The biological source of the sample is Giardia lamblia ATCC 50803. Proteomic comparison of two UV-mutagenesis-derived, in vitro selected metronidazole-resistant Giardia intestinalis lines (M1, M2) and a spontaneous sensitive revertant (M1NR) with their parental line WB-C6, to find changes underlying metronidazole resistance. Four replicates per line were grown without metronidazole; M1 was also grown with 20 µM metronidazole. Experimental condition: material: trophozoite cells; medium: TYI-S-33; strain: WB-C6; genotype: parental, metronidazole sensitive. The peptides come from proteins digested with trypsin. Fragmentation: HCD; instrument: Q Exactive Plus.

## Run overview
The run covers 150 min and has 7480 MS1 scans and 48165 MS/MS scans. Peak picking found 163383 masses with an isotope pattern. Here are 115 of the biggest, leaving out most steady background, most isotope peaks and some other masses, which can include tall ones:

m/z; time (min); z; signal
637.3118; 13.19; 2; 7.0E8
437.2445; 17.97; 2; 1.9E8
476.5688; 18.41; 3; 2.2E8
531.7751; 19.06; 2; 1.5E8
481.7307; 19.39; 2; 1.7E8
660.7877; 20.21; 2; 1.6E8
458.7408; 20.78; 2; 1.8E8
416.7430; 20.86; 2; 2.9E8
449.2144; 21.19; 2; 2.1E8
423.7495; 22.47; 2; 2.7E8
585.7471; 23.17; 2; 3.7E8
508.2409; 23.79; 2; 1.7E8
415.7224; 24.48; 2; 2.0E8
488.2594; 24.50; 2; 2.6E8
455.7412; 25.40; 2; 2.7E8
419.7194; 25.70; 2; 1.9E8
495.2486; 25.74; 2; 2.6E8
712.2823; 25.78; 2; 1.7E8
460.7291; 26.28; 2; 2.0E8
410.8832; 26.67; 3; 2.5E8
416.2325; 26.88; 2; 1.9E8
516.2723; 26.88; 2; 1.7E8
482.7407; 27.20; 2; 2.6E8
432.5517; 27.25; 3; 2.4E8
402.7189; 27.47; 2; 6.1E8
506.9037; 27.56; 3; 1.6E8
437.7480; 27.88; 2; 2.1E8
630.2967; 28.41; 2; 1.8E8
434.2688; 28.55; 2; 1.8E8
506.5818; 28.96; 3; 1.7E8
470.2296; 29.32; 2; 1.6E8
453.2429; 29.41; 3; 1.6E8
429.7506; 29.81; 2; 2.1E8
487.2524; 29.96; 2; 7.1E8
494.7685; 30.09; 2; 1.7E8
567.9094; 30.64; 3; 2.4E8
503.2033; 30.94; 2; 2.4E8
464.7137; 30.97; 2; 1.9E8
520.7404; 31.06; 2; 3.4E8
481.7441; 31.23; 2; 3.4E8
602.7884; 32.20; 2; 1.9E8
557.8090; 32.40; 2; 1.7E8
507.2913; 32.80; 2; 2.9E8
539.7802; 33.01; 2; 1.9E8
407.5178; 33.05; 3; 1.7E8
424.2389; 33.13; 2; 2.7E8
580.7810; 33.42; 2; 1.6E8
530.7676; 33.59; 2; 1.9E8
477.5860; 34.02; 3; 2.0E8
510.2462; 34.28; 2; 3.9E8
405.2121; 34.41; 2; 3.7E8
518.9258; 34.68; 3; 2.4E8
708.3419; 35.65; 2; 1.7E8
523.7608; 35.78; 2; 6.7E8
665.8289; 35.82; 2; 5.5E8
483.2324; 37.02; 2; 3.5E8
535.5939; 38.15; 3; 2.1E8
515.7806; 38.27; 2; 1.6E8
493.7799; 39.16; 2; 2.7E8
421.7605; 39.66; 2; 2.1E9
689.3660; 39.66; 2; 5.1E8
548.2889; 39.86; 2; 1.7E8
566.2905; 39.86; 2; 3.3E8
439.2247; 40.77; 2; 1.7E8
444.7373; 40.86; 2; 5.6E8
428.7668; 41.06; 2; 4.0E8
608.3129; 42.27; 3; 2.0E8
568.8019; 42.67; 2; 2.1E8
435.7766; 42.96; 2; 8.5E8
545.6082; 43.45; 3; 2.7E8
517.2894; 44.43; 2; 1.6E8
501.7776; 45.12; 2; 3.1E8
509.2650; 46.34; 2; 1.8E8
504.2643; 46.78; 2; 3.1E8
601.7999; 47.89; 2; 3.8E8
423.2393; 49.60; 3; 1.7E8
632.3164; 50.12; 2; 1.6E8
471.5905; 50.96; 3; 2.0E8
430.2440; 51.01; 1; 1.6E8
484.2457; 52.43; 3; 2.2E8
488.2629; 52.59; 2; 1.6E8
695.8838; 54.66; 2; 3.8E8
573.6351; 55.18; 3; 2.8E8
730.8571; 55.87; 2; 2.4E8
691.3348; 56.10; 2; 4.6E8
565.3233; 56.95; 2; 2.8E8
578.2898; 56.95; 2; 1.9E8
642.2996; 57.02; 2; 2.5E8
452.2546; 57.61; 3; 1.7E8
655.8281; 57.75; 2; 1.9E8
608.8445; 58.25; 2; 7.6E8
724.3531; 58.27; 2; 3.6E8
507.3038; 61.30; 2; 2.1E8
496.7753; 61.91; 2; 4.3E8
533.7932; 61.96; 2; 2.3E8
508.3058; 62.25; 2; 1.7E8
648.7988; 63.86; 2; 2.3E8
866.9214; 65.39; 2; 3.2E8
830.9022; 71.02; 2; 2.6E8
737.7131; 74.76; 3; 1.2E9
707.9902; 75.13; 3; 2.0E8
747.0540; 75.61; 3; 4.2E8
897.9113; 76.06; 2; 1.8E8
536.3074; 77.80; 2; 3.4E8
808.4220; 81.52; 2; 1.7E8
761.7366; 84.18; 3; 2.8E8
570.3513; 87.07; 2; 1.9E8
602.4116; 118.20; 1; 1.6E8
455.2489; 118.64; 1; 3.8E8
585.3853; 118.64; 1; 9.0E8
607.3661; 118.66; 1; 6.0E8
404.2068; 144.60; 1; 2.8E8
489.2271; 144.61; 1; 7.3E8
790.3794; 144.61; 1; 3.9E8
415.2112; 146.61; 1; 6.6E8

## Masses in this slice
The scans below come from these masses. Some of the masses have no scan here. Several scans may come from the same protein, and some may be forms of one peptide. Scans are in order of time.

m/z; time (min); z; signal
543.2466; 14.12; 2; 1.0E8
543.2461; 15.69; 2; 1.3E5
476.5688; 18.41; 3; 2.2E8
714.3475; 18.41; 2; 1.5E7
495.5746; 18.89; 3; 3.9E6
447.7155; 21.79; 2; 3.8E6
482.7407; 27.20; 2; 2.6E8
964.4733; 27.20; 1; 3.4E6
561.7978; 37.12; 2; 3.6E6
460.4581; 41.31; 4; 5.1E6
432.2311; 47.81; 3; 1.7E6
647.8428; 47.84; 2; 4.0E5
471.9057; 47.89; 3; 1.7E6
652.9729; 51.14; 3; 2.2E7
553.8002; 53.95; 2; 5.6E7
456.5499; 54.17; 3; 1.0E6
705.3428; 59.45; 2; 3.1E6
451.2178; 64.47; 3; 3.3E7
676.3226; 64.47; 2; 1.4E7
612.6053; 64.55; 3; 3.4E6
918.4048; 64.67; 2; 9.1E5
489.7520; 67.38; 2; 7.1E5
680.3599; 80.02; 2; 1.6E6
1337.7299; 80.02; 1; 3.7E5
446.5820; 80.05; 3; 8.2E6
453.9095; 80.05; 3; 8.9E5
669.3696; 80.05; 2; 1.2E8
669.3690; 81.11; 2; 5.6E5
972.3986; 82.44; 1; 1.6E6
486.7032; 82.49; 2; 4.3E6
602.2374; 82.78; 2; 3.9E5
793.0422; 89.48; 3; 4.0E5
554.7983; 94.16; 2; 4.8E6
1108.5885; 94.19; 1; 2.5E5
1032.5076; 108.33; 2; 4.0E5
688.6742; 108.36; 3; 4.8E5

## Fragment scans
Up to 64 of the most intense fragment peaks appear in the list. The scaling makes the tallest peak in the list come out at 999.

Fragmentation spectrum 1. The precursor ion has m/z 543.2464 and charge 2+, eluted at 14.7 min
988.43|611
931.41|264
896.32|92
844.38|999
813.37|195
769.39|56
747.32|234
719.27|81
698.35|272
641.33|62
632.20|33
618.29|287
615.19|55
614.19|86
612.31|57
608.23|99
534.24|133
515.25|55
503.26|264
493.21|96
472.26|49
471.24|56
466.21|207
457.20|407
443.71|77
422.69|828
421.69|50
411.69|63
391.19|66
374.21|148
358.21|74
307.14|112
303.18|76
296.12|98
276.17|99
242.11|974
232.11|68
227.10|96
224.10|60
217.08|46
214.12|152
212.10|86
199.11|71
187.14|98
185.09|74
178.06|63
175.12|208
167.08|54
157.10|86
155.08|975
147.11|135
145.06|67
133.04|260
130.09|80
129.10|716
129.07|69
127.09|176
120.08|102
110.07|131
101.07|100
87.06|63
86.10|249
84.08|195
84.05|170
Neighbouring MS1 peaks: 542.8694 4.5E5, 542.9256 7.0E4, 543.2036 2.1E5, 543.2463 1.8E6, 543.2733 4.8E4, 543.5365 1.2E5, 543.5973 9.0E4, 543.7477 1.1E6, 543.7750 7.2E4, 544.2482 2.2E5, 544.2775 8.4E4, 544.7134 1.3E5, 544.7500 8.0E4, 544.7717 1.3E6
Interpreted peaks: y7+ = 844.38; b2+ = 155.08; b3+ = 242.11; y7++ = 422.69; y9+ = 988.43; y8-H2O++ = 457.20; y5+ = 618.29; y4+ = 503.26; y8+ = 931.41; y6+ = 747.32; y1+ = 175.12; y8++ = 466.21; a2+ = 127.09; imm. E-H2O = 84.05; a3+ = 214.12; y3+ = 374.21; precursor-H2O++ = 534.24; imm. Q = 101.07; internal PE = 227.10; internal SP-CO = 157.10; y2+ = 303.18; internal SP = 185.09; internal PE-CO = 199.11; internal GS = 145.06; b3-H2O+ = 224.10; internal SP-H2O = 167.08
Putative IDs:
1. PGSPEDEAQR, very high
Protein: Giardin subunit alpha-1 (P17063)

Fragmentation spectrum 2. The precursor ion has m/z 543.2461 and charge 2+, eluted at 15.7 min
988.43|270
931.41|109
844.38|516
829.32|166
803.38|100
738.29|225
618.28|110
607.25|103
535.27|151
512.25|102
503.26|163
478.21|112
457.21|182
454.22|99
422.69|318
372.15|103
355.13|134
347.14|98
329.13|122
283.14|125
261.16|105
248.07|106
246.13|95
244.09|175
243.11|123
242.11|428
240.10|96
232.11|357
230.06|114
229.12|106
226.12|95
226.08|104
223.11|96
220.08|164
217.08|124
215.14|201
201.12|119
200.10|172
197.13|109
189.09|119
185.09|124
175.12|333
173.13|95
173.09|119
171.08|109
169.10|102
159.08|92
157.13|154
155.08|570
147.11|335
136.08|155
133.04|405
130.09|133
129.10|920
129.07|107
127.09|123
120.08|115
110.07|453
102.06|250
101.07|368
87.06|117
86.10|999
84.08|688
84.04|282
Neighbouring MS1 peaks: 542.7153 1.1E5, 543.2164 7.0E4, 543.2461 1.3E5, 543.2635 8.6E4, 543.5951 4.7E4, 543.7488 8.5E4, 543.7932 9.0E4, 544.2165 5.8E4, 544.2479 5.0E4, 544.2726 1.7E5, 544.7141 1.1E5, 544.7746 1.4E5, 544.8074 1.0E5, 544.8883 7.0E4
The same precursor as scan 1. Shared peaks include scan 1's b3+, y1+, y4+, y5+, y7+, y7++, y8+ and y9+.
Interpreted peaks: b2+ = 155.08; y7+ = 844.38; b3+ = 242.11; imm. Q = 101.07; y1+ = 175.12; y7++ = 422.69; imm. E-H2O = 84.04; y9+ = 988.43; imm. E = 102.06; y8-H2O++ = 457.21; y4+ = 503.26; a2+ = 127.09; y5+ = 618.28; y8+ = 931.41
Putative IDs:
1. PGSPEDEAQR, very high
Protein: Giardin subunit alpha-1 (P17063)

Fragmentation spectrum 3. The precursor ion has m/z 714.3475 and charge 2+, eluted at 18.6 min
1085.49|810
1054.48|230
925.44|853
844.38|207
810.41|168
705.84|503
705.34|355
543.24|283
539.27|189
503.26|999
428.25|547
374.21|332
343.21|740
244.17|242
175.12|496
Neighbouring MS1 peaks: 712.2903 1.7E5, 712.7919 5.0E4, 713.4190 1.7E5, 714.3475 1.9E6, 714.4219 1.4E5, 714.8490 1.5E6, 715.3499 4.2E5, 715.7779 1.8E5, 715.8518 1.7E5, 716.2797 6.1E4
Compared with scan 1, the neutral mass is about 342.20 Da heavier. The peaks in common include that scan's y1+, y3+, y4+ and y7+.
Interpreted peaks: y4+ = 503.26; b9+ = 925.44; y10+ = 1085.49; b3+ = 343.21; precursor-H2O++ isotope = 705.84; y1+ = 175.12; precursor-H2O++ = 705.34; y3+ = 374.21; y10++ = 543.24; b10+ = 1054.48; y7+ = 844.38; b8+ = 810.41
Putative IDs:
1. VSRPGSPEDEAQR, very high
Protein: Giardin subunit alpha-1 (P17063)

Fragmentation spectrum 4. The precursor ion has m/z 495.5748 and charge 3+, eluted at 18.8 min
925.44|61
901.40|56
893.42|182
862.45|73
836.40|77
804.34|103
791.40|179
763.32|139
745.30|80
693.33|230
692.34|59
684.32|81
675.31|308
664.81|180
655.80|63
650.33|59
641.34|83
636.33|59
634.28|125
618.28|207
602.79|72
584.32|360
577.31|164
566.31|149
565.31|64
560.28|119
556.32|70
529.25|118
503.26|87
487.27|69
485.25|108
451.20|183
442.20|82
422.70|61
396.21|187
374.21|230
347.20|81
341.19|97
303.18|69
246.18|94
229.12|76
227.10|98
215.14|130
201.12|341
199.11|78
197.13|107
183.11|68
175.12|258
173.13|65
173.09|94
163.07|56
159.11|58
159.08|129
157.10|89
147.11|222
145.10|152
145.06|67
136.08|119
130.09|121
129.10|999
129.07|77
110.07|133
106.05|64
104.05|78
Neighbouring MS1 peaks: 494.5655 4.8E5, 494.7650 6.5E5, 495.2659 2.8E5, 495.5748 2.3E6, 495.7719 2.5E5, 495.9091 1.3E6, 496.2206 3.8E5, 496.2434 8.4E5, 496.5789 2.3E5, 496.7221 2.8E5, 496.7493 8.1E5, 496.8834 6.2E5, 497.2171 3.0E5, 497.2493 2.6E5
Interpreted peaks: b6+ = 584.32; y5+ = 675.31; y1+ = 175.12; y3+ = 374.21; y12++ = 693.33; y7++ = 451.20; b6-H2O+ = 566.31; y4-H2O+ = 485.25; y6+ = 804.34; b7++ = 341.19; y4+ = 503.26; y7-H2O++ = 442.20; y12-H2O++ = 684.32; y2+ = 303.18; b12++ = 655.80; a2+ = 159.11; y7+ = 901.40
Putative IDs:
1. VSRPGSPED(cam)EAQR, very low
2. VSRPGSPEDE(cam)AQR, very low
3. VSRPGSPE(cam)DEAQR, very low
Protein: Giardin subunit alpha-1 (P17063), if the peptide is right

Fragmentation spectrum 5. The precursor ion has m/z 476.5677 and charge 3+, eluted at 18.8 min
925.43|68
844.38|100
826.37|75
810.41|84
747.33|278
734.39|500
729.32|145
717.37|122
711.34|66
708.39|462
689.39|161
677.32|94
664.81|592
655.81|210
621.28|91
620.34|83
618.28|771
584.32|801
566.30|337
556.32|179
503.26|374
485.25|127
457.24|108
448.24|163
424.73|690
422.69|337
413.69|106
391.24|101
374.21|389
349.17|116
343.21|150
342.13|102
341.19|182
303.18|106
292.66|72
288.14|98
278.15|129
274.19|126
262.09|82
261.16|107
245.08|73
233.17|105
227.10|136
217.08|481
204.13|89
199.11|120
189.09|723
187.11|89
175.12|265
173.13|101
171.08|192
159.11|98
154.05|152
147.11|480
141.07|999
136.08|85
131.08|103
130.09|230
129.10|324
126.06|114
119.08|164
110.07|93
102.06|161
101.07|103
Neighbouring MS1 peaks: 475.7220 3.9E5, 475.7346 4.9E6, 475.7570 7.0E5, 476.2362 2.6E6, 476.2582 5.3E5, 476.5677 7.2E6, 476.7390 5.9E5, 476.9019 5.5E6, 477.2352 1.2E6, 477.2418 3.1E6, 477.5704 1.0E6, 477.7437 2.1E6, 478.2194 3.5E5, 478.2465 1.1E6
The same neutral mass as scan 3, in a different charge state and at about the same time. Recurring here: that scan's b3+, b8+, b9+, y1+, y3+, y4+ and y7+.
Interpreted peaks: b6+ = 584.32; y5+ = 618.28; y12++ = 664.81; internal ED-CO = 217.08; y3+ = 374.21; y4+ = 503.26; b6-H2O+ = 566.30; y7++ = 422.69; y6+ = 747.33; y1+ = 175.12; y12-H2O++ = 655.81; b7++ = 341.19; a6+ = 556.32; imm. E = 102.06; b3+ = 343.21; y6-H2O+ = 729.32; internal PE = 227.10; y4-H2O+ = 485.25; internal PE-CO = 199.11; y2+ = 303.18; y7-H2O++ = 413.69; imm. Q = 101.07; internal PED = 342.13; y7+ = 844.38; a2+ = 159.11; b2+ = 187.11; b8+ = 810.41; y7-H2O+ = 826.37; internal ED = 245.08; b6++ = 292.66; b9+ = 925.43
Putative IDs:
1. VSRPGSPEDEAQR, very high
Protein: Giardin subunit alpha-1 (P17063)

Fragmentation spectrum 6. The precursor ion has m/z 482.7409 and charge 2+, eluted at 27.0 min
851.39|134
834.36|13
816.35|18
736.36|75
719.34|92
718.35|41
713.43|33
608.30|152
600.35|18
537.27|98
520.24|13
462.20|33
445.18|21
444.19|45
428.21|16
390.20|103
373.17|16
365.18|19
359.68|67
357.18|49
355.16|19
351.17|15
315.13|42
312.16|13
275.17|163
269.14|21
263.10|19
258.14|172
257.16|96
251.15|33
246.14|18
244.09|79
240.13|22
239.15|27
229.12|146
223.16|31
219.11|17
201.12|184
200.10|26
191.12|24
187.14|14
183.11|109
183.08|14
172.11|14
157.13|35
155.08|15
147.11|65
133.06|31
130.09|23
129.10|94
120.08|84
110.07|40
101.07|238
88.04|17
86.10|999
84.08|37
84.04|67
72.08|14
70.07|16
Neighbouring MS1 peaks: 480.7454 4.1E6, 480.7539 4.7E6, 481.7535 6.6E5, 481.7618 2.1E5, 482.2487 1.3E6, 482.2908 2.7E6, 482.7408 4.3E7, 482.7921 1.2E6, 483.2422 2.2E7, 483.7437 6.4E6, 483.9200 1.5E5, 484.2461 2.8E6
Interpreted peaks: imm. L/I = 86.10; imm. Q = 101.07; a2+ = 201.12; y2-NH3+ = 258.14; y2+ = 275.17; y5+ = 608.30; b2+ = 229.12; y7+ = 851.39; y3+ = 390.20; y4+ = 537.27; y2-H2O+ = 257.16; y1-H2O+ = 129.10; y6-NH3+ = 719.34; imm. F = 120.08; internal DQ = 244.09; y6+ = 736.36; imm. Q-NH3 = 84.04; y6-H2O++ = 359.68; y1+ = 147.11; b3+ = 357.18; internal DQA = 315.13; y6-H2O+ = 718.35; imm. K-NH3 = 84.08; internal DQAF = 462.20; internal QA = 200.10; internal AF-CO = 191.12; y1-NH3+ = 130.09; y4++ = 269.14; internal FD = 263.10; internal AF = 219.11; imm. D = 88.04; y3-NH3+ = 373.17; b4+ = 428.21; internal QA-CO = 172.11; y4-NH3+ = 520.24; y7-NH3+ = 834.36
Putative IDs:
1. LDQAFDQK, very high
Protein: Giardin subunit alpha-1 (P17063)

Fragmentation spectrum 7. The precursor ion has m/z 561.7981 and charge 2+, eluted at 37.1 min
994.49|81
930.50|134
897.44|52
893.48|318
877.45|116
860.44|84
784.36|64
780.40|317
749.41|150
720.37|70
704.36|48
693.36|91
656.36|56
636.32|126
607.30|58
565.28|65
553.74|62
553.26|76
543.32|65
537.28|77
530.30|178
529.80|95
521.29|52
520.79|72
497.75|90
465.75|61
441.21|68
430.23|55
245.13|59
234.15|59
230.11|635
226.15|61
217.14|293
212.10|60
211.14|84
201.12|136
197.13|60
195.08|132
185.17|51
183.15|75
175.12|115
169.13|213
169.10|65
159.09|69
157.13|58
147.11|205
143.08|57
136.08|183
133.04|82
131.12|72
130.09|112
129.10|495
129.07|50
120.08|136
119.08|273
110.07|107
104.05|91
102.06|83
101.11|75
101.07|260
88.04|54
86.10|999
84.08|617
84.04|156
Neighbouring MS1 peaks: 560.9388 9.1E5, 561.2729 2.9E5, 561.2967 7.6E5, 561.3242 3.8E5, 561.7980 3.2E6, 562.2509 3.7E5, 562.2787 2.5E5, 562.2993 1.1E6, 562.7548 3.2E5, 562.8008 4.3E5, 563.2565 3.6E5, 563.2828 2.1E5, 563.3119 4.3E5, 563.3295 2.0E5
Interpreted peaks: imm. L/I = 86.10; imm. K-NH3 = 84.08; y1-H2O+ = 129.10; y1+ = 147.11; imm. E-H2O = 84.04; imm. F = 120.08; y8-CH4SO+ = 930.50; y1-NH3+ = 130.09; precursor-CH4SO++ = 529.80; imm. M = 104.05; y8++ = 497.75; b4-NH3++ = 211.14; imm. E = 102.06; y8+ = 994.49; a1+ = 101.11; y3+ = 441.21; y6+ = 784.36; y8-CH4SO++ = 465.75; b2+ = 226.15; imm. D = 88.04; y7+ = 897.44
Putative IDs:
1. KPLVEDFM(ox)K, high
Protein: Giardin subunit alpha-1 (P17063)
Further peaks fit a co-eluting peptide: TQISYAANVR (2+, m/z 561.80): y1+ = 175.12; b2+ = 230.11; b4+ = 430.23; y5+ = 530.30; y6+ = 693.36; y8+ = 893.48

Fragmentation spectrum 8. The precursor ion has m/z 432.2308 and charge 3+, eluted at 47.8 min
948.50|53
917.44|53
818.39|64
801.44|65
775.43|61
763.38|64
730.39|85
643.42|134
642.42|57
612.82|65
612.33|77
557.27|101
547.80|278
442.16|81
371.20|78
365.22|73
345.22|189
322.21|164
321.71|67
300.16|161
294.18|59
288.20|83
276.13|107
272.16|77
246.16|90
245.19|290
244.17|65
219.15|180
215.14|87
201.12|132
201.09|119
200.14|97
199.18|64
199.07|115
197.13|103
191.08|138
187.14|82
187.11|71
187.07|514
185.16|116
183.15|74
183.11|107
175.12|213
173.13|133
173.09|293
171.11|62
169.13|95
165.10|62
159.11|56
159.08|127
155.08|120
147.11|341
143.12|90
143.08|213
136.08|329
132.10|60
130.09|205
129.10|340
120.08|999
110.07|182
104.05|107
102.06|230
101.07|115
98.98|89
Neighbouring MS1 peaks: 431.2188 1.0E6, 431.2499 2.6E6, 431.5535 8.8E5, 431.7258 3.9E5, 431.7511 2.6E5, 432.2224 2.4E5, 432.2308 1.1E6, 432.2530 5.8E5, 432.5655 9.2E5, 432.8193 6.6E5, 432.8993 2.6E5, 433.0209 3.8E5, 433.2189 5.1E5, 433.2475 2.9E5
Interpreted peaks: imm. F = 120.08; y1+ = 147.11; y1-H2O+ = 129.10; imm. Y = 136.08; a2+ = 173.09; y9++ = 547.80; imm. E = 102.06; y1-NH3+ = 130.09; b2+ = 201.09; y3++ = 183.11; b6+ = 730.39; y10++ = 612.33; y3+ = 365.22; y7+ = 775.43; y2+ = 294.18
Putative IDs:
1. AEYRPIAEAFK, very high
Protein: Giardin subunit alpha-1 (P17063)

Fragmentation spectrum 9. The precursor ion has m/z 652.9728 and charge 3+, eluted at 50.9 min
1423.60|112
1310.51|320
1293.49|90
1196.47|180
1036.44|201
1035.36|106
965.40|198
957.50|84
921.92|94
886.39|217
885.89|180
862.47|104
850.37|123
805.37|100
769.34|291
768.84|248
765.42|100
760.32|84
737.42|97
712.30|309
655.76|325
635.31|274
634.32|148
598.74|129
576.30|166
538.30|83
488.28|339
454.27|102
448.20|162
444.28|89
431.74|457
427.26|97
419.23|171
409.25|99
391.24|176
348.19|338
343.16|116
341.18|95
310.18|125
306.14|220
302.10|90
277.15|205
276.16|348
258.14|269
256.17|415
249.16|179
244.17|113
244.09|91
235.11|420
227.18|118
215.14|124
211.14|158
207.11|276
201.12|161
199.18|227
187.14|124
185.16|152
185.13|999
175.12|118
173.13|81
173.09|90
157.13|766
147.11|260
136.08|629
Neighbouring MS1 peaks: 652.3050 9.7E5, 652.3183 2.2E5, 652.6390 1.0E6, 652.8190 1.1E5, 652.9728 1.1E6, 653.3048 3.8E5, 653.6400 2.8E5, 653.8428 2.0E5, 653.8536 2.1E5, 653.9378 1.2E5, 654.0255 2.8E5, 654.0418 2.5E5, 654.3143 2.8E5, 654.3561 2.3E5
Interpreted peaks: b2+ = 185.13; a2+ = 157.13; imm. Y = 136.08; internal AY = 235.11; b3+ = 256.17; y2+ = 276.16; internal AYL = 348.19; y11++ = 655.76; y11+ = 1310.51; y12++ = 712.30; y13++ isotope = 769.34; internal AY-CO = 207.11; y2-H2O+ = 258.14; y1+ = 147.11; y13++ = 768.84; internal LI-CO = 199.18; internal AAY = 306.14; y15++ isotope = 886.39; internal YL = 277.15; y9+ = 1036.44; y8+ = 965.40; y15++ = 885.89; y10+ = 1196.47; internal YL-CO = 249.16; a4+ = 391.24; b4+ = 419.23; y5+ = 576.30; y4+ = 448.20; y10++ = 598.74; y14++ = 850.37; internal LI = 227.18; y12+ = 1423.60; y7+ = 805.37; y11-NH3+ = 1293.49; internal GDE = 302.10; y13-NH3++ = 760.32
Putative IDs:
1. LAAYLINC(cam)AC(cam)NDKGDEK at M+2, very high
Protein: Giardin subunit alpha-1 (P17063)

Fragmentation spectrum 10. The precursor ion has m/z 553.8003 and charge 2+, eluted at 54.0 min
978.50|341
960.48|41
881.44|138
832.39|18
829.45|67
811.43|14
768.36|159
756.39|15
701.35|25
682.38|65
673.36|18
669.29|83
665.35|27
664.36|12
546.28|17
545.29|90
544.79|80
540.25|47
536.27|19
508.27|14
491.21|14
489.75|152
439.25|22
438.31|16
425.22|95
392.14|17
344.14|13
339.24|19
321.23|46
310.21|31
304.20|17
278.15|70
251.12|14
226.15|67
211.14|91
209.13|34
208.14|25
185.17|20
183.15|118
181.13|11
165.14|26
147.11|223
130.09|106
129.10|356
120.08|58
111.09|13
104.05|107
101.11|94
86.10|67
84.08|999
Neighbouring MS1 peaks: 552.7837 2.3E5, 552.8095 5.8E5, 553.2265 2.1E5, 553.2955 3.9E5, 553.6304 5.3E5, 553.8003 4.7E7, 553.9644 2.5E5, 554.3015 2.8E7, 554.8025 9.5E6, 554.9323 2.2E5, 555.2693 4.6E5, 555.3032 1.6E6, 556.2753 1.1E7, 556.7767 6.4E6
Compared with scan 7, the neutral mass is about 16.00 Da lighter. Shared peaks include scan 7's b2+ and y1+. Moved by the same mass, divided by the ion's charge: scan 7's y3+ to 425.22, y6+ to 768.36, y7+ to 881.44, y8+ to 978.50, y8++ to 489.75.
Interpreted peaks: imm. K-NH3 = 84.08; y1-H2O+ = 129.10; y8+ = 978.50; y1+ = 147.11; y6+ = 768.36; y8++ = 489.75; y7+ = 881.44; imm. M = 104.05; y1-NH3+ = 130.09; y3+ = 425.22; a1+ = 101.11; b4-NH3++ = 211.14; precursor-NH3++ = 545.29; y5+ = 669.29; precursor-H2O++ = 544.79; y2+ = 278.15; b2+ = 226.15; imm. L/I = 86.10; b7+ = 829.45; b6+ = 682.38; imm. F = 120.08; y4+ = 540.25; b3-H2O+ = 321.23; b8+ = 960.48; b2-NH3+ = 209.13; internal PLV = 310.21; b6-NH3+ = 665.35; internal PLVEDF = 701.35; b2-H2O+ = 208.14; internal PLVE = 439.25; b3+ = 339.24; internal EDF = 392.14; b4+ = 438.31; internal VEDF = 491.21; b7-H2O+ = 811.43; internal VED = 344.14; b6-H2O+ = 664.36
Putative IDs:
1. KPLVEDFMK, very high
Protein: Giardin subunit alpha-1 (P17063)

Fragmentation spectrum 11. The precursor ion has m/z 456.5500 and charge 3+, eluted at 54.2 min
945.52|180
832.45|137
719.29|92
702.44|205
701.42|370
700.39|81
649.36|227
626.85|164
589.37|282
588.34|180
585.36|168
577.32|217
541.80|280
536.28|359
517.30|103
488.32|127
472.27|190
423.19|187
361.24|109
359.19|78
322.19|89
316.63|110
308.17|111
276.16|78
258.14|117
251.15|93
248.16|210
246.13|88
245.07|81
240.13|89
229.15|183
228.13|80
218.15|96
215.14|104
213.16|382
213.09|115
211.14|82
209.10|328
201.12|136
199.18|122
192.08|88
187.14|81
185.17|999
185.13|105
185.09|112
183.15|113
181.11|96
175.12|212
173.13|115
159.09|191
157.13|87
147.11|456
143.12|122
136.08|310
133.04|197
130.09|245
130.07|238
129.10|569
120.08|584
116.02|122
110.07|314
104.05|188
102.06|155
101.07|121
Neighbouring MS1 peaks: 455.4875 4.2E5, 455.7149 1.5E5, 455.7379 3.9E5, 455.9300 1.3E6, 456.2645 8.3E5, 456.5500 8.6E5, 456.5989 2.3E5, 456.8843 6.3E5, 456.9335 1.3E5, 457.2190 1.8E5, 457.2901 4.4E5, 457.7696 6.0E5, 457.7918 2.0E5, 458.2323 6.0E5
Interpreted peaks: y1-H2O+ = 129.10; y1+ = 147.11; y4+ = 536.28; y1-NH3+ = 130.09; y5+ = 649.36; imm. C(cam) = 133.04; imm. W = 159.09; y4-CH4SO+ = 472.27; imm. M = 104.05; y3+ = 423.19; y5-CH4SO+ = 585.36; imm. E = 102.06; b2+ = 258.14; b5+ = 719.29; b2-H2O+ = 240.13; y3-CH4SO+ = 359.19; y2+ = 276.16
Putative IDs:
1. KEDWC(cam)LLM(ox)EK, very high
Protein: Giardin subunit alpha-1 (P17063)

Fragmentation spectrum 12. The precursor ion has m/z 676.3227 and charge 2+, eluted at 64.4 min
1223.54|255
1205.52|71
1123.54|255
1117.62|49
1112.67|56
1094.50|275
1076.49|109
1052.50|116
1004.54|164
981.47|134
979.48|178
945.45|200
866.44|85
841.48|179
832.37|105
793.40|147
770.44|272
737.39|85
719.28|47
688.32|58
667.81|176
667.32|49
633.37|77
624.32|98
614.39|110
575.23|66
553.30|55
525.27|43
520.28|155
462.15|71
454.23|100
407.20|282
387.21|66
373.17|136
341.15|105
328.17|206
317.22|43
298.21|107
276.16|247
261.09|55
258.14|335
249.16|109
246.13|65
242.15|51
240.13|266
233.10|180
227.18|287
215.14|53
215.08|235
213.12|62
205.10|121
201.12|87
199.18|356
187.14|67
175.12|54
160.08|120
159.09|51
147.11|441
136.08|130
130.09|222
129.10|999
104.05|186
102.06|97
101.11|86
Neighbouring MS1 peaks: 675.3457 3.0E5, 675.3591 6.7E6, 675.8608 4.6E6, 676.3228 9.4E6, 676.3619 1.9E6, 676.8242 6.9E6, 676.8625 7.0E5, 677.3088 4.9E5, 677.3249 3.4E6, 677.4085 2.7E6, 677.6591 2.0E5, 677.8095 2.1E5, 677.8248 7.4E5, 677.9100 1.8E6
Relative to scan 11, this peptide measures about 16.00 Da lighter. Shared peaks include scan 11's b2+, b5+, y1+ and y2+. Shifted by that mass: scan 11's y3+ to 407.20, y4+ to 520.28, y5+ to 633.37.
Interpreted peaks: y1-H2O+ = 129.10; y1+ = 147.11; internal LL-CO = 199.18; b2+ = 258.14; internal LL = 227.18; y3+ = 407.20; y8+ = 1094.50; b2-H2O+ = 240.13; y9+ = 1223.54; y2+ = 276.16; y1-NH3+ = 130.09; b7+ = 945.45; imm. M = 104.05; y7+ = 979.48; precursor-NH3++ = 667.81; y4+ = 520.28; y6+ = 793.40; b3+ = 373.17; b8+ = 1076.49; b6+ = 832.37; imm. E = 102.06; a1+ = 101.11; y5+ = 633.37; b9+ = 1205.52; internal DWC(cam) = 462.15; internal DWC(cam)L = 575.23; internal C(cam)LL = 387.21; internal ME = 261.09; imm. W = 159.09; precursor-H2O++ = 667.32; b5+ = 719.28
Putative IDs:
1. KEDWC(cam)LLMEK, very high
Protein: Giardin subunit alpha-1 (P17063)
Further peaks fit a co-eluting peptide: MTIYAPNEIVAK (2+, m/z 675.36): b2+ = 233.10; y3+ = 317.22; y7+ = 770.44; y8+ = 841.48; y9+ = 1004.54; y10+ = 1117.62

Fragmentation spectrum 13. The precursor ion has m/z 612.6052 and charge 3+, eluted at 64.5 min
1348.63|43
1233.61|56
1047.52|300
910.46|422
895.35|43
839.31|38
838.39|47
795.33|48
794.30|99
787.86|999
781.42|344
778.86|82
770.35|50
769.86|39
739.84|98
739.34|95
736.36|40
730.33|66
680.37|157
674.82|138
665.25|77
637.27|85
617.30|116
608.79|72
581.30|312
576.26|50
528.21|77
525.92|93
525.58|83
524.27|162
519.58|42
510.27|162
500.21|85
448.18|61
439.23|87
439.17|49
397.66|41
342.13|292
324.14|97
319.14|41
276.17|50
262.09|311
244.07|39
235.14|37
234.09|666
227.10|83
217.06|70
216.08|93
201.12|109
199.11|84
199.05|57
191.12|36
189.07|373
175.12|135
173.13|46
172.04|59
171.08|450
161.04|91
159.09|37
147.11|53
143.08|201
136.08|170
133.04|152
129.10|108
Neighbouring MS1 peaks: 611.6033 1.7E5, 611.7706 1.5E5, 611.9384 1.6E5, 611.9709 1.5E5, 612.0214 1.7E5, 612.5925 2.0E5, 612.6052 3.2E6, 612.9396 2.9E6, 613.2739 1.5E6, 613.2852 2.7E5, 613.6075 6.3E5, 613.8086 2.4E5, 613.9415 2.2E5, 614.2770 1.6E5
Interpreted peaks: y13++ = 787.86; a2+ = 234.09; y8+ = 910.46; y7+ = 781.42; y5+ = 581.30; b2+ = 262.09; y9+ = 1047.52; internal PED = 342.13; internal AA = 143.08; imm. Y = 136.08; y9++ = 524.27; y4+ = 510.27; y6+ = 680.37; a1+ = 133.04; y11++ = 674.82; y1+ = 175.12; y10++ = 617.30; internal TV = 201.12; y12++ isotope = 739.84; internal WH = 324.14; y12++ = 739.34; y13+++ isotope = 525.92; y3+ = 439.23; internal TP = 199.11; y13+++ = 525.58; internal PE = 227.10; y13-H2O++ = 778.86; internal PEDW = 528.21; y10-NH3++ = 608.79; y12-H2O++ = 730.33; y10+ = 1233.61; y2+ = 276.17; internal DWH = 439.17; y14++ = 838.39; internal TV-CO = 173.13; y11+ = 1348.63; b2-H2O+ = 244.07; imm. W = 159.09
Putative IDs:
1. C(cam)TPEDWHETVAAYTR, very high
Protein: Giardin subunit alpha-1 (P17063)

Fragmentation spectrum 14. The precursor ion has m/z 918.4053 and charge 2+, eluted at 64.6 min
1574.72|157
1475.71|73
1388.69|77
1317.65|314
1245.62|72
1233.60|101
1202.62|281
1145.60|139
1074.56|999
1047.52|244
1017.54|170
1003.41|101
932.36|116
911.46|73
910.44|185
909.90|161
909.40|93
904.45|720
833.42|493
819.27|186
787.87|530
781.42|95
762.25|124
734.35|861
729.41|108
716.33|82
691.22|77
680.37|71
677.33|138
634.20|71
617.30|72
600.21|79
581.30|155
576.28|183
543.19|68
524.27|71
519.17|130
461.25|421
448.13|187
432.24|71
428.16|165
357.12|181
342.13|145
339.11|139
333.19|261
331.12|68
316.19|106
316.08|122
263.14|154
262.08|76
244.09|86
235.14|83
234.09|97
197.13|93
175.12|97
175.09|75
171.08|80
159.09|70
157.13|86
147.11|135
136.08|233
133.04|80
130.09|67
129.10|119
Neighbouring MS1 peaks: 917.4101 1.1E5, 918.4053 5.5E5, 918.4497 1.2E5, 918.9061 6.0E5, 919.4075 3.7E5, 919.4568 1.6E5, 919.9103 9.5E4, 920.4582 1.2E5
The same neutral mass as scan 13, at another charge and at about the same time. Recurring here: that scan's y5+, y6+, y7+, y9+, y9++, y10+, y10++ and y13++.
Interpreted peaks: y13++ = 787.87; y9+ = 1047.52; imm. Y = 136.08; precursor-NH3++ = 909.90; y13+ = 1574.72; y5+ = 581.30; internal PED = 342.13; y10+ = 1233.60; y1+ = 175.12; a2+ = 234.09; y7+ = 781.42; precursor-H2O++ = 909.40; a1+ = 133.04; b2+ = 262.08; y10++ = 617.30; y6+ = 680.37; y9++ = 524.27; imm. W = 159.09
Putative IDs:
1. C(cam)TPEDWHETVAAYTR, very high
Protein: Giardin subunit alpha-1 (P17063)

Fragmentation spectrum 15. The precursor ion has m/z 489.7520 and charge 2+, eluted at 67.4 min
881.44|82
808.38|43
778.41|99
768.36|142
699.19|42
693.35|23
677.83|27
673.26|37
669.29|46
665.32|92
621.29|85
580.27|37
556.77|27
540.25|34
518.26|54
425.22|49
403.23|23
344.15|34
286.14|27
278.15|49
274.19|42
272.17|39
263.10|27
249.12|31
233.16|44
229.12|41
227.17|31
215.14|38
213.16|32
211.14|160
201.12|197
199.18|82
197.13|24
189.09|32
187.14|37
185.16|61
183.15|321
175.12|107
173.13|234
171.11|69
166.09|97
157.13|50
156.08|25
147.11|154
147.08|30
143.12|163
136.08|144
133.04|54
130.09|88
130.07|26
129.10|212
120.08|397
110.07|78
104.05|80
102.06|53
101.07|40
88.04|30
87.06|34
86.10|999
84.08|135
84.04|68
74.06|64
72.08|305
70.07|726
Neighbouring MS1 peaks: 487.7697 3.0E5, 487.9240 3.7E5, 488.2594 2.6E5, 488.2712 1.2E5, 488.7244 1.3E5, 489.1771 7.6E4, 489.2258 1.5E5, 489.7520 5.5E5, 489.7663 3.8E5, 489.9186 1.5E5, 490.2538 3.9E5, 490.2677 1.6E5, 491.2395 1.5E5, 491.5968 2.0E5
Against scan 10, the neutral mass is about 128.10 Da lighter. Recurring here: that scan's y1+, y2+, y3+, y4+, y5+, y6+ and y7+. Moved by the same mass: that scan's b3+ to 211.14 (b2+ here).
Interpreted peaks: imm. L/I = 86.10; imm. P = 70.07; imm. F = 120.08; a2+ = 183.15; imm. V = 72.08; y1-H2O+ = 129.10; internal VE-CO = 201.12; b2+ = 211.14; y1+ = 147.11; y6+ = 768.36; imm. K-NH3 = 84.08; y1-NH3+ = 130.09; y7+ = 881.44; imm. M = 104.05; imm. E-H2O = 84.04; internal LV-CO = 185.16; imm. E = 102.06; y2+ = 278.15; y3+ = 425.22; y5+ = 669.29; internal VE = 229.12; internal VED = 344.15; y4+ = 540.25; internal LV = 213.16; imm. D = 88.04; internal DF = 263.10
Putative IDs:
1. PLVEDFMK, very high
Protein: Giardin subunit alpha-1 (P17063)

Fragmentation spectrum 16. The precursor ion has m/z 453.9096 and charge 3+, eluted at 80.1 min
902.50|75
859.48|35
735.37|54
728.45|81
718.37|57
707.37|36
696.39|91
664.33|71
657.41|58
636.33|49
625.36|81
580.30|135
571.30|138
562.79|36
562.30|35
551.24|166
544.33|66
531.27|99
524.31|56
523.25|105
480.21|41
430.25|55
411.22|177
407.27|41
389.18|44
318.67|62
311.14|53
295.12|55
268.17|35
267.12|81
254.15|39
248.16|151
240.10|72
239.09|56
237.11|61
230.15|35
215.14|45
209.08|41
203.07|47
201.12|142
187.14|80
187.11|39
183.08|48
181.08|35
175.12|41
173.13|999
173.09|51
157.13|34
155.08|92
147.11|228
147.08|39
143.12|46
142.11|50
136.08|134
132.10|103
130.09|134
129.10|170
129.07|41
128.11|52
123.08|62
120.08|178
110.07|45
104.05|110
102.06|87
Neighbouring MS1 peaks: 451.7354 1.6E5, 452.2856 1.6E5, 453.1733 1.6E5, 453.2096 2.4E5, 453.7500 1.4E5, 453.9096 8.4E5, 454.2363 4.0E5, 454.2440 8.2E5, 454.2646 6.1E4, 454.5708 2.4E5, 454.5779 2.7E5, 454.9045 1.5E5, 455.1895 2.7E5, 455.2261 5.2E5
Interpreted peaks: a2+ = 173.13; y1+ = 147.11; y3+ = 411.22; y1-H2O+ = 129.10; b5+ = 551.24; y2+ = 248.16; b2+ = 201.12; y10-H2O++ = 571.30; y10++ = 580.30; y1-NH3+ = 130.09; imm. Y = 136.08; a5+ = 523.25; internal AT-H2O = 155.08; y6+ = 696.39; y5+ = 625.36; internal TI-CO = 187.14; b6+ = 664.33; b7+ = 735.37; internal AT = 173.09; a6+ = 636.33; internal TI = 215.14; b4+ = 480.21; a7+ = 707.37; y2-H2O+ = 230.15
Putative IDs:
1. SIEQAIATIYTK, carrying a sodium ion in place of a proton (+21.982 Da) at an undetermined site, high
Protein: Giardin subunit alpha-1 (P17063)

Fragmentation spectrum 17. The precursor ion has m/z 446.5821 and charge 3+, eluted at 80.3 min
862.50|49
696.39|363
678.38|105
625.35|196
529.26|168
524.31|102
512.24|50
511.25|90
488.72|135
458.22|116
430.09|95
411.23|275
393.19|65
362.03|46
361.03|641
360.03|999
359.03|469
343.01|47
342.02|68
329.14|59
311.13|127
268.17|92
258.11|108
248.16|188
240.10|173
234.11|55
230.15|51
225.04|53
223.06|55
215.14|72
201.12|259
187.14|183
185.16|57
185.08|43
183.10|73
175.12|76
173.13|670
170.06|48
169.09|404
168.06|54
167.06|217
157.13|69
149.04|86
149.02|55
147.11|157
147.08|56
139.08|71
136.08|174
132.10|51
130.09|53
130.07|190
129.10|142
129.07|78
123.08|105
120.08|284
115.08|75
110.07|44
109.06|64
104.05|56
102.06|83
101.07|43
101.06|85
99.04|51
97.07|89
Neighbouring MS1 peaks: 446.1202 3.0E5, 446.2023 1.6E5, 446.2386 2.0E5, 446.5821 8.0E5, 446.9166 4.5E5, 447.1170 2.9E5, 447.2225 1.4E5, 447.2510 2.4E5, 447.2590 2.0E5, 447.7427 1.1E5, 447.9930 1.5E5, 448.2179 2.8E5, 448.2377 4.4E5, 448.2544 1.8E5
Compared with scan 16, this peptide measures about 21.98 Da lighter. The peaks in common include that scan's b2+, y1+, y2+, y3+, y5+ and y6+. Shifted by that mass: scan 16's b4+ to 458.22, b5+ to 529.26.
Interpreted peaks: a2+ = 173.13; y6+ = 696.39; y3+ = 411.23; b2+ = 201.12; y5+ = 625.35; y2+ = 248.16; imm. Y = 136.08; b5+ = 529.26; y1+ = 147.11; y1-H2O+ = 129.10; internal EQA-H2O = 311.13; b4+ = 458.22; y6-H2O+ = 678.38; y4+ = 524.31; b5-H2O+ = 511.25; imm. E = 102.06; internal EQA = 329.14; y1-NH3+ = 130.09; y2-H2O+ = 230.15; y8-H2O+ = 862.50; imm. Q = 101.07
Putative IDs:
1. SIEQAIATIYTK, very high
Protein: Giardin subunit alpha-1 (P17063)

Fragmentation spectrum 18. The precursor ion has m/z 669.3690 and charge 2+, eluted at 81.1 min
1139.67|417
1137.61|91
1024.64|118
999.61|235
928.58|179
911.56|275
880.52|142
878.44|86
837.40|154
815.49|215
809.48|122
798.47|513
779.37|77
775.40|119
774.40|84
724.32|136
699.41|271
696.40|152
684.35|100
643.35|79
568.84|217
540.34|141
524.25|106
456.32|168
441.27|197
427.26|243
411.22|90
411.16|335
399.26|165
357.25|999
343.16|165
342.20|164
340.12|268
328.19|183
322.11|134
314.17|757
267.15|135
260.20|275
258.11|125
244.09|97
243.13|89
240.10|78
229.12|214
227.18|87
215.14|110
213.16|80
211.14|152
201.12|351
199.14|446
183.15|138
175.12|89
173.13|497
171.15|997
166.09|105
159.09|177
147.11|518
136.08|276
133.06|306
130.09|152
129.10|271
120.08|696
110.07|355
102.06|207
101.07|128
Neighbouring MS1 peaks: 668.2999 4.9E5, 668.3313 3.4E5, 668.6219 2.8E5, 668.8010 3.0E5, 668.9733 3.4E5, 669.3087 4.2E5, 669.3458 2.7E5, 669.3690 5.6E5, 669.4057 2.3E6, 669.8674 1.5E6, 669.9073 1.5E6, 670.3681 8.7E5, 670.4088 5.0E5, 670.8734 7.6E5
The same neutral mass as scan 17, in a different charge state. The peaks in common include scan 17's b2+, y1+, y3+ and y6+.
Interpreted peaks: y1+ = 147.11; a2+ = 173.13; b2+ = 201.12; imm. Y = 136.08; y1-H2O+ = 129.10; imm. E = 102.06; y1-NH3+ = 130.09; y6+ = 696.40; y8+ = 880.52; imm. Q = 101.07; y7+ = 809.48; y10+ = 1137.61; y3+ = 411.22
Putative IDs:
1. SIEQAIATIYTK, very high
Protein: Giardin subunit alpha-1 (P17063)

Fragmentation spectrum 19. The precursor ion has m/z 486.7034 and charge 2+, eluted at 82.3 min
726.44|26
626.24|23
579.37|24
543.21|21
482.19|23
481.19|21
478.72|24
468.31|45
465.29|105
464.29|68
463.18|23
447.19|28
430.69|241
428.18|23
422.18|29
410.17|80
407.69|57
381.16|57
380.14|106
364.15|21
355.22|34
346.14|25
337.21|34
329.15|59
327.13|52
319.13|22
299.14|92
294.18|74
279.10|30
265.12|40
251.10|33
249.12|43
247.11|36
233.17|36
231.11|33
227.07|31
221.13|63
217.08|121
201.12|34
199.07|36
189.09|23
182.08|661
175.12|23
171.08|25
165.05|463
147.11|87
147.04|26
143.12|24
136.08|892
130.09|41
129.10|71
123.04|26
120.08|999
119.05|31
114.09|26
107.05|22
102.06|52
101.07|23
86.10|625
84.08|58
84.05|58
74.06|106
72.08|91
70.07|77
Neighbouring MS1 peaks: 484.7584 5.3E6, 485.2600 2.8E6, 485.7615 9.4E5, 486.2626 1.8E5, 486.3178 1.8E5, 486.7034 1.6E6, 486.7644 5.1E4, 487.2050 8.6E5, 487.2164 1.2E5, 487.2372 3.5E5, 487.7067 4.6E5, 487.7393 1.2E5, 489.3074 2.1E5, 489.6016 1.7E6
Interpreted peaks: imm. F = 120.08; imm. Y = 136.08; y1+ = 182.08; b2+ = 217.08; b3+ = 380.14; a1+ = 74.06; internal YY-CO = 299.14; internal YYT-H2O = 410.17; internal TF-CO = 221.13; y2+ = 329.15; internal YY = 327.13; internal TF = 249.12; internal YT = 265.12; b2-H2O+ = 199.07; internal YT-H2O = 247.11; internal TF-H2O = 231.11; internal DY-CO = 251.10; internal DY = 279.10; a2+ = 189.09; internal YYT = 428.18; b5-H2O+ = 626.24; b4+ = 543.21
Putative IDs:
1. TDYYTFY, high
Protein: Giardin subunit alpha-1 (P17063)

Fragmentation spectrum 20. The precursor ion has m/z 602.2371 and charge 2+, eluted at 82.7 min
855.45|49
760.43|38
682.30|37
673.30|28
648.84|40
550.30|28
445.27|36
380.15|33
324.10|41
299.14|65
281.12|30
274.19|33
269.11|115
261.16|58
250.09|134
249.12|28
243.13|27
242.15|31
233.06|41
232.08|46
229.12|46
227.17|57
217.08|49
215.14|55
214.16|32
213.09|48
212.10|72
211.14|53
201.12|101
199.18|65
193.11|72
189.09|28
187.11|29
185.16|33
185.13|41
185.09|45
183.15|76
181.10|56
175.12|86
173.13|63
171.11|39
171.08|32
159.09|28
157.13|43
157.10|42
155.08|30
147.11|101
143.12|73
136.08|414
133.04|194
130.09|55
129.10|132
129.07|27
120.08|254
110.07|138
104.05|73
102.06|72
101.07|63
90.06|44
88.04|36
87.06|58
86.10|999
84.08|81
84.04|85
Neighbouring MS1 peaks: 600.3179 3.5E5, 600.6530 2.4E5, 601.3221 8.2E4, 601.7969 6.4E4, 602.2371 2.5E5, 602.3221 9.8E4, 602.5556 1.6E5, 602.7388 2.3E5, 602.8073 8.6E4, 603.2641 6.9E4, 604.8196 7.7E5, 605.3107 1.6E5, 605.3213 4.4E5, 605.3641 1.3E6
Interpreted peaks: imm. Y = 136.08; imm. F = 120.08; imm. C(cam) = 133.04; y2+ = 250.09; b2+ = 217.08; y2-H2O+ = 232.08; y1+ = 90.06; imm. D = 88.04; b3+ = 380.15; a2+ = 189.09
Putative IDs:
1. TDYYTFYC(cam)A, low
Protein: Giardin subunit alpha-1 (P17063), if the peptide is right

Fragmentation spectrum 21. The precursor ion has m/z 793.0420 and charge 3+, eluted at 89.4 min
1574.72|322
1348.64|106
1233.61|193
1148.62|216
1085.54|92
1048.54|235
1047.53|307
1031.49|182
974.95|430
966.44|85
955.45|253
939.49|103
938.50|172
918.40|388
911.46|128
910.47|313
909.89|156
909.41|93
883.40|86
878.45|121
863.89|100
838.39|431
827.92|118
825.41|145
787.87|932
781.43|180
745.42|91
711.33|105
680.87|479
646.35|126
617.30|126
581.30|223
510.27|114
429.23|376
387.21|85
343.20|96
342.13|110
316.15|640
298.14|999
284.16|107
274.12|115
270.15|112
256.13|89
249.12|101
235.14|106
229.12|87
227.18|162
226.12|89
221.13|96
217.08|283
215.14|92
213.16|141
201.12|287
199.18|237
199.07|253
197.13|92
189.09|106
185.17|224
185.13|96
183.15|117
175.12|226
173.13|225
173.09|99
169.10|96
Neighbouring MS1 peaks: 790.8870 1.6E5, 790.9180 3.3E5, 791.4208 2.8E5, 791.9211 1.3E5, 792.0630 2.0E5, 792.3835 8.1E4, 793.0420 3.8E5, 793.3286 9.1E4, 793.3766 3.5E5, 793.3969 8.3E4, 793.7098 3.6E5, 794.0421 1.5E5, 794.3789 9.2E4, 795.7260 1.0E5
Against scan 14, this peptide measures about 541.31 Da heavier. Shared peaks include scan 14's y1+, y5+, y9+, y10+, y10++, y13+ and y13++.
Interpreted peaks: b3-H2O+ = 298.14; y13++ = 787.87; b3+ = 316.15; y14++ = 838.39; y16++ = 974.95; y15++ = 918.40; b4+ = 429.23; y13+ = 1574.72; y8+ = 910.47; y9+ = 1047.53; internal TV = 201.12; b2+ = 217.08; b2-H2O+ = 199.07; internal IL-CO = 199.18; y1+ = 175.12; internal TV-CO = 173.13; internal VI-CO = 185.17; y5+ = 581.30; y10+ = 1233.61; y17++ = 1031.49; internal IL = 227.18; y15-NH3++ = 909.89; internal VI = 213.16; y10++ = 617.30; internal LC(cam) = 274.12; y4+ = 510.27; internal PED = 342.13; y11+ = 1348.64; a2+ = 189.09; internal TVAA = 343.20; y15-H2O++ = 909.41; y16-NH3++ = 966.44; internal ILC(cam) = 387.21
Putative IDs:
1. DTVILC(cam)TPEDWHETVAAYTR, very high
Protein: Giardin subunit alpha-1 (P17063)

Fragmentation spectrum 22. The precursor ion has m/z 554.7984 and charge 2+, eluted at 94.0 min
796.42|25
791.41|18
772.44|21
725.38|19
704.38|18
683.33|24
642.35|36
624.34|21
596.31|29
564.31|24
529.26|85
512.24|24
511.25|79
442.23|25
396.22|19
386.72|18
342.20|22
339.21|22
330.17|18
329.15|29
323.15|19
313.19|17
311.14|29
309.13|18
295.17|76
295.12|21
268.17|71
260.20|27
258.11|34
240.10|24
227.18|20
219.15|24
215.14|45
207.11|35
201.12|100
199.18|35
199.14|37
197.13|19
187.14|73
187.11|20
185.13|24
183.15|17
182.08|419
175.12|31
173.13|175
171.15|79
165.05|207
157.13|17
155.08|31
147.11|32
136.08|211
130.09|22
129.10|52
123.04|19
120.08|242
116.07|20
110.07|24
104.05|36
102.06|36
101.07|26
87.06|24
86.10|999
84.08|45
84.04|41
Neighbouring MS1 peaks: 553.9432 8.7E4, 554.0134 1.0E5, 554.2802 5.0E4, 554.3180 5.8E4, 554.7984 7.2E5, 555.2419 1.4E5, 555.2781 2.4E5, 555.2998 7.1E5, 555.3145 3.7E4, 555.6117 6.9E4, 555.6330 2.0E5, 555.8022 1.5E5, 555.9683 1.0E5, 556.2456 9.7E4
Against scan 17, this peptide measures about 229.14 Da lighter. Shared peaks include scan 17's b2+ and b5+. Moved by the same mass: that scan's y3+ to 182.08 (y1+ here), y4+ to 295.17 (y2+ here).
Interpreted peaks: imm. L/I = 86.10; y1+ = 182.08; imm. Y = 136.08; a2+ = 173.13; b2+ = 201.12; b5+ = 529.26; b5-H2O+ = 511.25; y2+ = 295.17; internal TI-CO = 187.14; internal TI = 215.14; imm. E-H2O = 84.04; imm. E = 102.06; b6+ = 642.35; internal EQ = 258.11; internal EQA = 329.15; imm. Q = 101.07; b8-H2O+ = 796.42; internal IEQA = 442.23; internal AI = 185.13; internal EQ-H2O = 240.10; b6-H2O+ = 624.34; internal TI-H2O = 197.13; b3+ = 330.17; internal QAI = 313.19; internal AI-CO = 157.13
Putative IDs:
1. SIEQAIATIY, very high
Protein: Giardin subunit alpha-1 (P17063)

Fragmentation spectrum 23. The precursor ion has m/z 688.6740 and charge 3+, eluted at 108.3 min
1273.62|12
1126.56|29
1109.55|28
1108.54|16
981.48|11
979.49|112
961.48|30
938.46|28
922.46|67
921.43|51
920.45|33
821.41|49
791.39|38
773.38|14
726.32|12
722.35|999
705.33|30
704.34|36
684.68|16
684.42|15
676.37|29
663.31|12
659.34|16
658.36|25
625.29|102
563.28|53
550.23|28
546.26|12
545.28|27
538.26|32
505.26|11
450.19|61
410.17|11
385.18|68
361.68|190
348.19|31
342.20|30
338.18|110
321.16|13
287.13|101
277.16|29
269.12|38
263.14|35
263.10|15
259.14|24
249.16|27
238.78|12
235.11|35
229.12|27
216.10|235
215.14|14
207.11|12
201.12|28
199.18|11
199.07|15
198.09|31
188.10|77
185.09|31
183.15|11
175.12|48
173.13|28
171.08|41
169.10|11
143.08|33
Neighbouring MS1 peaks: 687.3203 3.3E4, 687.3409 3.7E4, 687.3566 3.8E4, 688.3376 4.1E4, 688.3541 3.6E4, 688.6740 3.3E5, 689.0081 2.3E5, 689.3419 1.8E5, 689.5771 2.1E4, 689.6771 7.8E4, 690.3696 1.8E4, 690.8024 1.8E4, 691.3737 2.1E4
Interpreted peaks: y6+ = 722.35; b2+ = 216.10; y6++ = 361.68; y9+ = 979.49; y2+ = 338.18; y5+ = 625.29; b3+ = 287.13; a2+ = 188.10; y8+ = 922.46; b4+ = 450.19; b5+ = 563.28; b8-NH3+ = 921.43; y7+ = 821.41; y1+ = 175.12; b7+ = 791.39; b3-H2O+ = 269.12; y6-H2O+ = 704.34; internal AY = 235.11; b8-H2O+ = 920.45; y4+ = 538.26; b2-H2O+ = 198.09; internal PS = 185.09; internal AYL = 348.19; y6-NH3+ = 705.33; internal LID = 342.20; y9-H2O+ = 961.48; b6+ = 676.37; y10+ = 1126.56; internal YL = 277.16; internal TV = 201.12; b8+ = 938.46; internal TV-CO = 173.13; internal YL-CO = 249.16; b5-H2O+ = 545.28; internal ID = 229.12; b6-H2O+ = 658.36; a3+ = 259.14; y10-H2O+ = 1108.54; b6-NH3+ = 659.34; internal DF = 263.10; b2-NH3+ = 199.07; b7-H2O+ = 773.38; y2-NH3+ = 321.16; internal AY-CO = 207.11; y11+ = 1273.62; internal DFF = 410.17; internal YLID = 505.26
Putative IDs:
1. NTAYLIDFFGTVPSAEYR, very high
Protein: Giardin subunit alpha-1 (P17063)

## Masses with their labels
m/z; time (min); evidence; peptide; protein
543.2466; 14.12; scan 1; PGSPEDEAQR; Giardin subunit alpha-1 (P17063)
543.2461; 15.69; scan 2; PGSPEDEAQR; Giardin subunit alpha-1 (P17063)
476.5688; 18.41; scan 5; VSRPGSPEDEAQR; Giardin subunit alpha-1 (P17063)
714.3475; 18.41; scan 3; VSRPGSPEDEAQR; Giardin subunit alpha-1 (P17063)
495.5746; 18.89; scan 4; VSRPGSPED(cam)EAQR (only a guess); Giardin subunit alpha-1 (P17063), if the peptide is right
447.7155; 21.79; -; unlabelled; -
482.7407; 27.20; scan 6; LDQAFDQK; Giardin subunit alpha-1 (P17063)
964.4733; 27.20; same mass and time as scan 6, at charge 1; LDQAFDQK; Giardin subunit alpha-1 (P17063)
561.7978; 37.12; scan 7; KPLVEDFM(ox)K; Giardin subunit alpha-1 (P17063)
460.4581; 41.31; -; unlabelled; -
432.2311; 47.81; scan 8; AEYRPIAEAFK; Giardin subunit alpha-1 (P17063)
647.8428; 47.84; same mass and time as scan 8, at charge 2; AEYRPIAEAFK; Giardin subunit alpha-1 (P17063)
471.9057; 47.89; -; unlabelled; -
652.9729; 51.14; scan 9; LAAYLINC(cam)AC(cam)NDKGDEK at M+2; Giardin subunit alpha-1 (P17063)
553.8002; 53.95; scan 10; KPLVEDFMK; Giardin subunit alpha-1 (P17063)
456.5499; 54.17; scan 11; KEDWC(cam)LLM(ox)EK; Giardin subunit alpha-1 (P17063)
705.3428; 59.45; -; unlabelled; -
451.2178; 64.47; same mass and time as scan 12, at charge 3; KEDWC(cam)LLMEK; Giardin subunit alpha-1 (P17063)
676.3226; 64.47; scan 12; KEDWC(cam)LLMEK; Giardin subunit alpha-1 (P17063)
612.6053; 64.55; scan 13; C(cam)TPEDWHETVAAYTR; Giardin subunit alpha-1 (P17063)
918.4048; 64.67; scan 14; C(cam)TPEDWHETVAAYTR; Giardin subunit alpha-1 (P17063)
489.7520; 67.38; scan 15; PLVEDFMK; Giardin subunit alpha-1 (P17063)
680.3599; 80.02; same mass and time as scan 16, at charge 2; SIEQAIATIYTK plus a sodium ion in place of a proton (+21.982 Da), site not determined; Giardin subunit alpha-1 (P17063)
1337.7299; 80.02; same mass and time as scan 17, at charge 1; SIEQAIATIYTK; Giardin subunit alpha-1 (P17063)
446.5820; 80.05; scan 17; SIEQAIATIYTK; Giardin subunit alpha-1 (P17063)
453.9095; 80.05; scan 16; SIEQAIATIYTK with a sodium ion in place of a proton (+21.982 Da) (unlocalised); Giardin subunit alpha-1 (P17063)
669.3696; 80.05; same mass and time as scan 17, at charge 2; SIEQAIATIYTK; Giardin subunit alpha-1 (P17063)
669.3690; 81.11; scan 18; SIEQAIATIYTK; Giardin subunit alpha-1 (P17063)
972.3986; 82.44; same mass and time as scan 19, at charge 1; TDYYTFY; Giardin subunit alpha-1 (P17063)
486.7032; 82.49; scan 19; TDYYTFY; Giardin subunit alpha-1 (P17063)
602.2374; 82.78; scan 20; TDYYTFYC(cam)A (only a guess); Giardin subunit alpha-1 (P17063), if the peptide is right
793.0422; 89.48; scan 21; DTVILC(cam)TPEDWHETVAAYTR; Giardin subunit alpha-1 (P17063)
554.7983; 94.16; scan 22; SIEQAIATIY; Giardin subunit alpha-1 (P17063)
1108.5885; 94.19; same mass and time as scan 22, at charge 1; SIEQAIATIY; Giardin subunit alpha-1 (P17063)
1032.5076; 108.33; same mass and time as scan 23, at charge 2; NTAYLIDFFGTVPSAEYR; Giardin subunit alpha-1 (P17063)
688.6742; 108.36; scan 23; NTAYLIDFFGTVPSAEYR; Giardin subunit alpha-1 (P17063)

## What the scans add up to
- Scans 1, 2, 3, 5, 6, 7, 8, 9, 10, 11, 12, 13, 14, 15, 16, 17, 18, 19, 21, 22 and 23: 14 peptides of Giardin subunit alpha-1 (P17063). These scans cover residues 97-116, 120-128, 133-142, 149-194, 200-218 and 230-246 of its 295 residues. Scans 4 and 20 may belong here too.